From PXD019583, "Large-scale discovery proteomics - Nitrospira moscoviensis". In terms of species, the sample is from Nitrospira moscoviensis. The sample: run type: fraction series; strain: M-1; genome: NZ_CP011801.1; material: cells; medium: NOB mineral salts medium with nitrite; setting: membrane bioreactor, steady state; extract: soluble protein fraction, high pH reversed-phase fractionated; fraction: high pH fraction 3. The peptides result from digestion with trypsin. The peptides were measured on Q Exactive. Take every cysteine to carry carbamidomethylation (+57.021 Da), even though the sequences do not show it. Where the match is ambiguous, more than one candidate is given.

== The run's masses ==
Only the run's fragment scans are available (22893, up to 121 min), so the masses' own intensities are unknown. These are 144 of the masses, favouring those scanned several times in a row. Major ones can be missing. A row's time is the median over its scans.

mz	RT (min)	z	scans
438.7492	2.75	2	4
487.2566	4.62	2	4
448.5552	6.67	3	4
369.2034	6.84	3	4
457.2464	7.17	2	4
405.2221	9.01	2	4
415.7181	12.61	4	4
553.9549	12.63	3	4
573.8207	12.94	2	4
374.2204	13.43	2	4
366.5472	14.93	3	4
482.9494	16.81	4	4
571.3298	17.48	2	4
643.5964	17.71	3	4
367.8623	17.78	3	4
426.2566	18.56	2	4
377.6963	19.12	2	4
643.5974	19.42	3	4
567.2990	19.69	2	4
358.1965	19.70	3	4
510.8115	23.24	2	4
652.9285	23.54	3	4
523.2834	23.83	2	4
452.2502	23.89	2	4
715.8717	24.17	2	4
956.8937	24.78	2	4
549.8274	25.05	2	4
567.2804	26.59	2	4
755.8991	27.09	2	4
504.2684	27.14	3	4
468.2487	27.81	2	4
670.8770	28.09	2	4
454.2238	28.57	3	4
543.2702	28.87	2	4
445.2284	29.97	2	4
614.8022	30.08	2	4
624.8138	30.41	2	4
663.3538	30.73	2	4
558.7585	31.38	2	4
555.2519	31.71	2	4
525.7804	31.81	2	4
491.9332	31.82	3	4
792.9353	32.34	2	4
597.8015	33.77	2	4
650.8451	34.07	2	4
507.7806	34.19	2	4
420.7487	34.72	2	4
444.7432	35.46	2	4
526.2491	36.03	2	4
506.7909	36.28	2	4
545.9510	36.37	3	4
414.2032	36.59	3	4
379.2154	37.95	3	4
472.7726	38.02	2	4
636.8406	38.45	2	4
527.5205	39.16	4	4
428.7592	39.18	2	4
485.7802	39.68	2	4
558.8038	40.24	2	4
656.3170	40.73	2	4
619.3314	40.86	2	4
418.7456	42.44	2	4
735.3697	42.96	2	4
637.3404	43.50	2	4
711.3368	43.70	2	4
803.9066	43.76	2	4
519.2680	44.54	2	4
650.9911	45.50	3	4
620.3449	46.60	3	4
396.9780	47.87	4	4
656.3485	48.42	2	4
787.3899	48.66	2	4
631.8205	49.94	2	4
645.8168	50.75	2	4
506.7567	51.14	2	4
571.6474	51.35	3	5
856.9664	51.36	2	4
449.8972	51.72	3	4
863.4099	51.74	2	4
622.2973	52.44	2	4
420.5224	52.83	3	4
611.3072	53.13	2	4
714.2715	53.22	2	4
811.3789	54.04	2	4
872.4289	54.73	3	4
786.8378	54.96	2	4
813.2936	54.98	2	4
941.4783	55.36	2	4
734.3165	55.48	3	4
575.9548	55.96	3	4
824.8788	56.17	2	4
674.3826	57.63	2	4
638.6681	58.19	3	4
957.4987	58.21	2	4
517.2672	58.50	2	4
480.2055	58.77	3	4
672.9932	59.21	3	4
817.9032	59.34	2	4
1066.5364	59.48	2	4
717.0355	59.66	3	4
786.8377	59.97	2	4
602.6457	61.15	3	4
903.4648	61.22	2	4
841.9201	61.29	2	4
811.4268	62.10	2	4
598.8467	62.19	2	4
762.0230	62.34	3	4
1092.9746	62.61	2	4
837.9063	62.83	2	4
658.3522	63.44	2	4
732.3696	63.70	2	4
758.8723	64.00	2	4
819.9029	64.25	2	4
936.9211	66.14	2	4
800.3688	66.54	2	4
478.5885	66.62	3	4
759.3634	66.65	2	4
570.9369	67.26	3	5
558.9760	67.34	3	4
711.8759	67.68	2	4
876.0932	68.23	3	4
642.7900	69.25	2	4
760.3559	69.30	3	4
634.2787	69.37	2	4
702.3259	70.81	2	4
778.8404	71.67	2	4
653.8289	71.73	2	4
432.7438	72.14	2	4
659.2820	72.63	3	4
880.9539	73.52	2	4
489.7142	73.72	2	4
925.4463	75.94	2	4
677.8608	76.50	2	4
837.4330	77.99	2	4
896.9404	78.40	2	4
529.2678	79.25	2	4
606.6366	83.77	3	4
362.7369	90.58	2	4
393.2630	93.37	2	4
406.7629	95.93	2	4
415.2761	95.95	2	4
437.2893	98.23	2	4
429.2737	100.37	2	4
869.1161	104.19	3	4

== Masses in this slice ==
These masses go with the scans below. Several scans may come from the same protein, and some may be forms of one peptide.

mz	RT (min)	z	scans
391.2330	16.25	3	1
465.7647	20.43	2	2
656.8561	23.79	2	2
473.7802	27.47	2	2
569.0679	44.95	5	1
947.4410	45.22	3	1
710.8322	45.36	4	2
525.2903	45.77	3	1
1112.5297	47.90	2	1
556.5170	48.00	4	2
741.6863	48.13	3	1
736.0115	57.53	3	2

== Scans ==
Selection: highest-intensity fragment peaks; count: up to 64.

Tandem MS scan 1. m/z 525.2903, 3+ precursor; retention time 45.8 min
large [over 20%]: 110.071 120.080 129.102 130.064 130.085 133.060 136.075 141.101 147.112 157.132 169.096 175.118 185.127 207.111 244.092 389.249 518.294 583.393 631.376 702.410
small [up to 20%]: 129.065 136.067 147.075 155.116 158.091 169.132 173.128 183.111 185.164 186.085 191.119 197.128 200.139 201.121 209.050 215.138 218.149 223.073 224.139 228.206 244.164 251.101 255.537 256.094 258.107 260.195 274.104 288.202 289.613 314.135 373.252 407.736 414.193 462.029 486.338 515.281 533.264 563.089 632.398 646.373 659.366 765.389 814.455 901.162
Top hit: no peptide assigned

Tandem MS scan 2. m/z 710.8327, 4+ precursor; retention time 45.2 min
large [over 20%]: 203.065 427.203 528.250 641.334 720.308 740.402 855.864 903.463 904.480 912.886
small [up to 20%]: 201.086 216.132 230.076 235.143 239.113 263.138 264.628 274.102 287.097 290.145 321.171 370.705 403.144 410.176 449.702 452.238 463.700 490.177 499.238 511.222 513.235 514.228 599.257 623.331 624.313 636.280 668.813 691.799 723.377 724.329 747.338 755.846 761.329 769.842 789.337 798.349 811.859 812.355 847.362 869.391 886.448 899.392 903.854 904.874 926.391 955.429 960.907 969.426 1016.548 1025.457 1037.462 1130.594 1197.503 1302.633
Top hit: SDAESKGNHVGDGQGVGDNIYVITHDR
How sure: firm, 99%
Protein: Putative ferredoxin-like protein YfhL (yfhL, A0A0K2GJ12)
What each peak is:
- internal AE, 201.086
- b2, 203.065
- internal SK, 216.132
- internal DN, 230.076
- internal YV-CO, 235.143
- internal TH, 239.113
- internal YV, 263.138
- y4 2+, 264.628
- b3, 274.102
- internal GDN, 287.097
- y2, 290.145
- y5 2+, 321.171
- y6 2+, 370.705
- b4, 403.144
- y3-NH3, 410.176
- y3, 427.203
- y7 2+, 452.238
- b9 2+, 463.700
- b5, 490.177
- y4-NH3, 511.222
- b10 2+, 513.235
- y4, 528.250
- b12 2+, 599.257
- y5-NH3, 624.313
- y5, 641.334
- b14 2+, 691.799
- b15 2+, 720.308
- y6-NH3, 723.377
- y6, 740.402
- b16-NH3 2+, 761.329
- b16 2+, 769.842
- b8, 789.337
- b17 2+, 798.349
- b18 2+, 855.864
- y7, 903.463
- b19 2+, 912.886
- b9, 926.391
- b20-NH3 2+, 960.907
- b20 2+, 969.426
- y8, 1016.548
- b10, 1025.457
- y9, 1130.594
- b12, 1197.503
- y11, 1302.633

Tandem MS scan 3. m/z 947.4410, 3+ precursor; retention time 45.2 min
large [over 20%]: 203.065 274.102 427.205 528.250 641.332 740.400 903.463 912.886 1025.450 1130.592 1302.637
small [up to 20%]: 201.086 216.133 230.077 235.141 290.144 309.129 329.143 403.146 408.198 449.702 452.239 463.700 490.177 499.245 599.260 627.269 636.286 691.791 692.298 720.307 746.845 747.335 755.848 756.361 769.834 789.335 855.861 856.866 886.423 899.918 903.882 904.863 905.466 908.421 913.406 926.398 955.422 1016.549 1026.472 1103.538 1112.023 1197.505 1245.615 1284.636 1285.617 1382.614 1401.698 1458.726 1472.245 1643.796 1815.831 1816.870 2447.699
The same neutral mass as scan 2, at another charge and at about the same time. Shared peaks include that scan's y4, y5, y6, y7, y7 2+, y8, y9 and y11.
Top hit: SDAESKGNHVGDGQGVGDNIYVITHDR
How sure: firm, 99%
Protein: Putative ferredoxin-like protein YfhL (yfhL, A0A0K2GJ12)
What each peak is:
- internal AE, 201.086
- b2, 203.065
- internal SK, 216.133
- internal DN, 230.077
- b3, 274.102
- y2, 290.144
- internal GNH, 309.129
- b7-H2O 2+, 329.143
- b4, 403.146
- internal GNHV, 408.198
- y3, 427.205
- y7 2+, 452.239
- b9 2+, 463.700
- b5, 490.177
- y4, 528.250
- b12 2+, 599.260
- y5, 641.332
- b14 2+, 691.791
- b15 2+, 720.307
- y6, 740.400
- b16 2+, 769.834
- b8, 789.335
- b18 2+, 855.861
- y7-NH3, 886.423
- y17-NH3 2+, 899.918
- y7, 903.463
- b19-H2O 2+, 903.882
- y17 2+, 908.421
- b19 2+, 912.886
- b9, 926.398
- y8, 1016.549
- b10, 1025.450
- y21 2+, 1112.023
- y9, 1130.592
- b12, 1197.505
- y10, 1245.615
- y11-H2O, 1284.636
- y11-NH3, 1285.617
- y11, 1302.637
- y12, 1401.698
- y13, 1458.726
- y15, 1643.796
- y17, 1815.831

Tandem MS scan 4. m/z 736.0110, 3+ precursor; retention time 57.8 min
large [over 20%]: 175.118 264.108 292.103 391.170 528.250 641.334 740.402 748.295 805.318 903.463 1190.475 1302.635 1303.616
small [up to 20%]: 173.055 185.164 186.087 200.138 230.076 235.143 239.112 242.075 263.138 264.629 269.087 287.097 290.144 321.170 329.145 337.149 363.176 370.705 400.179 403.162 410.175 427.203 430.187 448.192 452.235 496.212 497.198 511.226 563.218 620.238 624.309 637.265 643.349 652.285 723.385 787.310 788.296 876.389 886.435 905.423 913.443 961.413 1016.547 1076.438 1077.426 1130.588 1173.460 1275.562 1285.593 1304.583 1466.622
Compared with scan 3, the neutral mass is about 634.29 Da lighter. The peaks in common include that scan's y4, y5, y6, y7, y7 2+, y8, y9 and y11. Shifted by that mass, divided by the ion's charge: that scan's b9 to 292.103 (b3 here), b10 to 391.170 (b4 here), b12 to 563.218 (b6 here), b15 2+ to 403.162 (b9 2+ here).
Top hit: GN[-17.0265]HVGDGQGVGDNIYVITHDR
How sure: fair, 70%
Protein: Putative ferredoxin-like protein YfhL (yfhL, A0A0K2GJ12), if the peptide is right
What each peak is:
- internal GD, 173.055
- y1, 175.118
- internal GQ, 186.087
- internal DN, 230.076
- internal YV-CO, 235.143
- internal TH, 239.112
- internal YV, 263.138
- a3, 264.108
- y4 2+, 264.629
- internal GDN, 287.097
- y2, 290.144
- b3, 292.103
- y5 2+, 321.170
- internal VGDG, 329.145
- a4, 363.176
- y6 2+, 370.705
- b4, 391.170
- internal GDNI, 400.179
- b9 2+, 403.162
- y3-NH3, 410.175
- y3, 427.203
- b5, 448.192
- y7 2+, 452.235
- y4-NH3, 511.226
- y4, 528.250
- b6, 563.218
- b7, 620.238
- y5-NH3, 624.309
- y5, 641.334
- b14 2+, 652.285
- y6, 740.402
- b8, 748.295
- b9-H2O, 787.310
- b9-NH3, 788.296
- b9, 805.318
- y7-NH3, 886.435
- y7, 903.463
- b11, 961.413
- y8, 1016.547
- b12, 1076.438
- y9, 1130.588
- b13-NH3, 1173.460
- b13, 1190.475
- y11, 1302.635
- b15, 1466.622

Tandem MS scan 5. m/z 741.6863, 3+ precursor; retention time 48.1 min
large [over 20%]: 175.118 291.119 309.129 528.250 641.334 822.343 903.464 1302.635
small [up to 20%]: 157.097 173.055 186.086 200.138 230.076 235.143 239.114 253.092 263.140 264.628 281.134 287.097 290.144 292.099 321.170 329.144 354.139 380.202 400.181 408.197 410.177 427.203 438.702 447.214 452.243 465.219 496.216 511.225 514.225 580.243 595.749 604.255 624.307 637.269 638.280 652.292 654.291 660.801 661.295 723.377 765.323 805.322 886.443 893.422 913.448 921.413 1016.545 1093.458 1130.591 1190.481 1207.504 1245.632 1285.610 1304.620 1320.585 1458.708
Compared with scan 3, this peptide measures about 617.26 Da lighter. Shared peaks include scan 3's y2, y3, y4, y5, y7, y8, y9 and y11. Moved by the same mass, divided by the ion's charge: scan 3's b9 to 309.129 (b3 here), b12 to 580.243 (b6 here), b19 2+ to 604.255 (b13 2+ here).
Top hit: GNHVGDGQGVGDNIYVITHDR
How sure: good, 95%
Protein: Putative ferredoxin-like protein YfhL (yfhL, A0A0K2GJ12)
What each peak is:
- internal VG, 157.097
- internal GD, 173.055
- y1, 175.118
- internal GQ, 186.086
- internal DN, 230.076
- internal YV-CO, 235.143
- internal TH, 239.114
- internal HD, 253.092
- internal YV, 263.140
- y4 2+, 264.628
- a3, 281.134
- internal GDN, 287.097
- y2, 290.144
- b3-H2O, 291.119
- b3-NH3, 292.099
- b3, 309.129
- y5 2+, 321.170
- internal VGDG, 329.144
- internal THD, 354.139
- a4, 380.202
- internal GDNI, 400.181
- b4, 408.197
- y3-NH3, 410.177
- y3, 427.203
- b5, 465.219
- y4-NH3, 511.225
- y4, 528.250
- b6, 580.243
- b13 2+, 604.255
- y5-NH3, 624.307
- b7, 637.269
- y5, 641.334
- b14 2+, 660.801
- y6-NH3, 723.377
- b8, 765.323
- b9-NH3, 805.322
- b9, 822.343
- y7-NH3, 886.443
- a10, 893.422
- y7, 903.464
- b10, 921.413
- y8, 1016.545
- b12, 1093.458
- y9, 1130.591
- b13-NH3, 1190.481
- b13, 1207.504
- y11-NH3, 1285.610
- y11, 1302.635
- b14, 1320.585

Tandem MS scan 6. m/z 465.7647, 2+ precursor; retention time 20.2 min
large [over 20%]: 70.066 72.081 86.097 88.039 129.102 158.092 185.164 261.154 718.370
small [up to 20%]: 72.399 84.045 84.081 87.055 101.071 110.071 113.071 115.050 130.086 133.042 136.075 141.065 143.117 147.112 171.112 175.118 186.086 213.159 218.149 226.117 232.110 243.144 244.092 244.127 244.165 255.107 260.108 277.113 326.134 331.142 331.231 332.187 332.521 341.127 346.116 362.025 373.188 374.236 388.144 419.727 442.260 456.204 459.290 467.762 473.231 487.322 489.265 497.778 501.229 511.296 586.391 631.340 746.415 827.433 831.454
Top hit: VLSGDQLAK
How sure: firm, 99%
Protein: Uncharacterized protein (NITMOv2_2386, A0A0K2GCW2)
What each peak is:
- immonium V, 72.081
- immonium Q-NH3, 84.045
- immonium K-NH3, 84.081
- immonium L/I, 86.097
- immonium D, 88.039
- immonium Q, 101.071
- y1-H2O, 129.102
- y1-NH3, 130.086
- y1, 147.112
- a2, 185.164
- b2, 213.159
- y2, 218.149
- internal DQ, 244.092
- y3, 331.231
- internal SGDQ, 388.144
- y4-NH3, 442.260
- y4, 459.290
- y6, 631.340
- y7, 718.370
- y8, 831.454
Likely co-fragmented peptide: NACVLINK, 2+, precursor 466.25. Ions: b2 186.086, y2 261.154, b3 346.116, y3 374.236, y4 487.322, y5 586.391, y6 746.415

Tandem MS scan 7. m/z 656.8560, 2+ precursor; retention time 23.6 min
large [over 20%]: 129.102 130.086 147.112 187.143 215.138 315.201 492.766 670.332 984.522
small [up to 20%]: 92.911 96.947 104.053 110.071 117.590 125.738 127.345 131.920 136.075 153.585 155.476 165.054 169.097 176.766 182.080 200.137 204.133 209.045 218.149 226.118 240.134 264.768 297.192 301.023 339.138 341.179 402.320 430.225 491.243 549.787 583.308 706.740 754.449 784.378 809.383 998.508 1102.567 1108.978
Top hit: TLNPDKTIDPAK
How sure: firm, 99%
Protein: Putative ferredoxin-like protein YfhL (yfhL, A0A0K2GJ12)
What each peak is:
- y1-H2O, 129.102
- y1-NH3, 130.086
- y1, 147.112
- internal PA, 169.097
- a2, 187.143
- y2-H2O, 200.137
- b2, 215.138
- y2, 218.149
- y3-H2O, 297.192
- y3, 315.201
- internal PDK, 341.179
- y4, 430.225
- b9-NH3 2+, 491.243
- y9 2+, 492.766
- y10 2+, 549.787
- internal PDKTID, 670.332
- y7-H2O, 754.449
- y9, 984.522
- b9, 998.508

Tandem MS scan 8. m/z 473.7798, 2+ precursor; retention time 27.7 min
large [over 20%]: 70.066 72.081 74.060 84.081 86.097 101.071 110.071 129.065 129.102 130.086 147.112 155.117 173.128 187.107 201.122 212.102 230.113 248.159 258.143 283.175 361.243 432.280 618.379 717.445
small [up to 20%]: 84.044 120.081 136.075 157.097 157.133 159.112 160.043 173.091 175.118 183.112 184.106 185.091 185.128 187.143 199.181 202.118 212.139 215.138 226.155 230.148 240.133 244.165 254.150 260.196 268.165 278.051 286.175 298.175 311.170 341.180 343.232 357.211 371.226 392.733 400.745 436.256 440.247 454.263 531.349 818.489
Top hit: GATVSVALTK
How sure: firm, 99%
Protein: DUF5666 domain-containing protein (NITMOv2_0572, A0A0K2G7S6)
What each peak is:
- immonium V, 72.081
- immonium T, 74.060
- immonium K-NH3, 84.081
- immonium L/I, 86.097
- a2, 101.071
- b2, 129.065
- y1-H2O, 129.102
- y1-NH3, 130.086
- y1, 147.112
- internal AL-CO, 157.133
- internal VS-CO, 159.112
- internal AT, 173.091
- internal TV-CO, 173.128
- internal TV-H2O, 183.112
- internal AL, 185.128
- internal VS, 187.107
- internal LT-CO, 187.143
- internal TV, 201.122
- a3, 202.118
- b3-H2O, 212.102
- internal LT, 215.138
- b3, 230.113
- y2-H2O, 230.148
- internal SVA-H2O, 240.133
- y2, 248.159
- internal SVA, 258.143
- internal VSV-H2O, 268.165
- internal VSV, 286.175
- b4-H2O, 311.170
- y3-H2O, 343.232
- internal VSVA, 357.211
- y3, 361.243
- internal SVAL, 371.226
- y8-H2O 2+, 400.745
- y4, 432.280
- y5, 531.349
- y6, 618.379
- y7, 717.445
- y8, 818.489

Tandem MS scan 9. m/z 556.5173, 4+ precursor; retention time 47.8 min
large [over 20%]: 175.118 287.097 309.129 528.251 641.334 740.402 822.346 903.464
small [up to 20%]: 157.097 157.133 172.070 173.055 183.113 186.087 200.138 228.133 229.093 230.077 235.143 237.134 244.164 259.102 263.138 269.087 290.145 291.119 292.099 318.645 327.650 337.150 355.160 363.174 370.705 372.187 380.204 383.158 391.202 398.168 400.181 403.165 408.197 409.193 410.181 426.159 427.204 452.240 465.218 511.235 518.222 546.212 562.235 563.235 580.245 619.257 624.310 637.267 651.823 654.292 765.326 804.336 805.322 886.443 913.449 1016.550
Same neutral mass as scan 5, at another charge and at about the same time. Shared peaks include scan 5's b9, y1, y2, y3, y4, y5, y7 and y8.
Top hit: GNHVGDGQGVGDNIYVITHDR
How sure: tentative, 55%
Also possible: GNHVGDGQGVGNDIYVITHDR [tentative, 45%]
More than one sequence is compatible with the scan.
Protein: Putative ferredoxin-like protein YfhL (yfhL, A0A0K2GJ12), if the peptide is right
What each peak is (best match):
- internal VG, 157.097
- b2, 172.070
- internal GD, 173.055
- y1, 175.118
- internal GQ, 186.087
- internal NI-CO, 200.138
- internal NI, 228.133
- internal DN, 230.077
- internal YV-CO, 235.143
- internal HV, 237.134
- internal YV, 263.138
- internal GDN, 287.097
- y2, 290.145
- b3-H2O, 291.119
- b3, 309.129
- y6 2+, 370.705
- a4, 380.204
- internal GDNI, 400.181
- b9-NH3 2+, 403.165
- b4, 408.197
- y3-H2O, 409.193
- y3-NH3, 410.181
- y3, 427.204
- y7 2+, 452.240
- b5, 465.218
- y4, 528.251
- b6-H2O, 562.235
- b6, 580.245
- b7-H2O, 619.257
- y5-NH3, 624.310
- b7, 637.267
- y5, 641.334
- y11 2+, 651.823
- y6, 740.402
- b8, 765.326
- b9-H2O, 804.336
- b9-NH3, 805.322
- b9, 822.346
- y7-NH3, 886.443
- y7, 903.464
- y8, 1016.550

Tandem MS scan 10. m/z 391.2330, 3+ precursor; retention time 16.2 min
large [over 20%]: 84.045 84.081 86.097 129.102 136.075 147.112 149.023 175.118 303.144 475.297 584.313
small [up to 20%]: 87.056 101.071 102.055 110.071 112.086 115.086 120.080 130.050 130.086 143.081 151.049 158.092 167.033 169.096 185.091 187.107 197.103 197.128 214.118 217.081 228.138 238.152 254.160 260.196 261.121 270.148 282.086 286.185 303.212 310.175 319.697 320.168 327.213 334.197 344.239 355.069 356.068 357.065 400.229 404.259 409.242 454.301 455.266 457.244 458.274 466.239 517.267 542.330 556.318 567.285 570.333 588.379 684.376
Top hit: GRLQEIATKR
How sure: firm, 99%
Protein: DUF5069 domain-containing protein (NITMOv2_3723, A0A0K2GGM7)
What each peak is:
- immonium E-H2O, 84.045
- immonium K-NH3, 84.081
- immonium L/I, 86.097
- immonium Q, 101.071
- immonium E, 102.055
- immonium R-NH3, 112.086
- y1-NH3, 158.092
- y1, 175.118
- b2-NH3, 197.103
- b4 2+, 228.138
- y4 2+, 238.152
- y2-NH3, 286.185
- y2, 303.212
- b3, 327.213
- y3, 404.259
- b4, 455.266
- y4-NH3, 458.274
- y4, 475.297
- a5, 556.318
- b5-NH3, 567.285
- b5, 584.313
- y5, 588.379

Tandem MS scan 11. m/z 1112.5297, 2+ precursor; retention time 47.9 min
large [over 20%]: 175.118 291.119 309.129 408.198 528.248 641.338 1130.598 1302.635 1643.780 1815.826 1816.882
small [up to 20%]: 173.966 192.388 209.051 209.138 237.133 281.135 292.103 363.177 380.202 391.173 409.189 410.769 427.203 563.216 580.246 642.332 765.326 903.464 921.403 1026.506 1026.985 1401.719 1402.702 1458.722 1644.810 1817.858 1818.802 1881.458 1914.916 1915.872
Top hit: GNHVGDGQGVGDNIYVITHDR picked at isotope +1
How sure: good, 95%
Protein: Putative ferredoxin-like protein YfhL (yfhL, A0A0K2GJ12)
What each peak is:
- y1, 175.118
- internal HV-CO, 209.138
- internal HV, 237.133
- a3, 281.135
- b3-H2O, 291.119
- b3-NH3, 292.103
- b3, 309.129
- a4, 380.202
- b4-NH3, 391.173
- b4, 408.198
- y3-H2O, 409.189
- y3, 427.203
- y4, 528.248
- b6-NH3, 563.216
- b6, 580.246
- y5, 641.338
- b8, 765.326
- y7, 903.464
- b10, 921.403
- y19 2+, 1026.506
- y9, 1130.598
- y11, 1302.635
- y12, 1401.719
- y13, 1458.722
- y17, 1815.826
- y18, 1914.916
- b19-H2O, 1915.872

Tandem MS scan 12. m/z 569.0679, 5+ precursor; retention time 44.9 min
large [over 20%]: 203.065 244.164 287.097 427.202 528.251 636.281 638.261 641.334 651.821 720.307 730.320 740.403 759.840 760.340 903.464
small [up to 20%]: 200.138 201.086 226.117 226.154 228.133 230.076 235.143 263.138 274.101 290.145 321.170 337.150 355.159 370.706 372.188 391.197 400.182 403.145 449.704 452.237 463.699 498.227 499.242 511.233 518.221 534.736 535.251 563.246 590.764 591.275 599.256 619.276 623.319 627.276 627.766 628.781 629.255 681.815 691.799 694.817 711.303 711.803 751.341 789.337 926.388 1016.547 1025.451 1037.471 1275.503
Top hit: SDAESKGNHVGDGQGVGDNIYVITHDR picked at isotope +1
How sure: firm, 99%
Protein: Putative ferredoxin-like protein YfhL (yfhL, A0A0K2GJ12)
What each peak is:
- internal NI-CO, 200.138
- internal AE, 201.086
- b2, 203.065
- internal NI, 228.133
- internal DN, 230.076
- internal YV-CO, 235.143
- internal YV, 263.138
- b3, 274.101
- internal GDN, 287.097
- y2, 290.145
- y5 2+, 321.170
- y6 2+, 370.706
- internal NIY, 391.197
- internal GDNI, 400.182
- b4, 403.145
- y3, 427.202
- y7 2+, 452.237
- b9 2+, 463.699
- y4, 528.251
- b12 2+, 599.256
- y10 2+, 623.319
- b13 2+, 627.766
- y5, 641.334
- y11 2+, 651.821
- b14 2+, 691.799
- b15-H2O 2+, 711.303
- b15-NH3 2+, 711.803
- b15 2+, 720.307
- y6, 740.403
- b8, 789.337
- y7, 903.464
- b9, 926.388
- y8, 1016.547
- b10, 1025.451

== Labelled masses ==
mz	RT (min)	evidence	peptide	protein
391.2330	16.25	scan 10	GRLQEIATKR	DUF5069 domain-containing protein (A0A0K2GGM7)
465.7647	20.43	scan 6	VLSGDQLAK	Uncharacterized protein (A0A0K2GCW2)
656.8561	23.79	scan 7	TLNPDKTIDPAK	yfhL
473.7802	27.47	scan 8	GATVSVALTK	DUF5666 domain-containing protein (A0A0K2G7S6)
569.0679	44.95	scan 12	SDAESKGNHVGDGQGVGDNIYVITHDR picked at isotope +1	yfhL
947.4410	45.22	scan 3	SDAESKGNHVGDGQGVGDNIYVITHDR	yfhL
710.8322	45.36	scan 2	SDAESKGNHVGDGQGVGDNIYVITHDR	yfhL
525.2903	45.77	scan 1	unknown	-
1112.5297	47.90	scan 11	GNHVGDGQGVGDNIYVITHDR picked at isotope +1	yfhL
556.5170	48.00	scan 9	GNHVGDGQGVGDNIYVITHDR (uncertain)	yfhL, if the peptide is right
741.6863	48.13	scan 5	GNHVGDGQGVGDNIYVITHDR	yfhL
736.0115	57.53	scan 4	GN[-17.0265]HVGDGQGVGDNIYVITHDR (uncertain)	yfhL, if the peptide is right

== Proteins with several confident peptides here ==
- Scans 2, 3, 5, 7, 11 and 12: 3 peptides of Putative ferredoxin-like protein YfhL (yfhL, A0A0K2GJ12). These scans cover residues 29-55 and 97-108 of its 115 residues. Scans 4 and 9 may belong here too.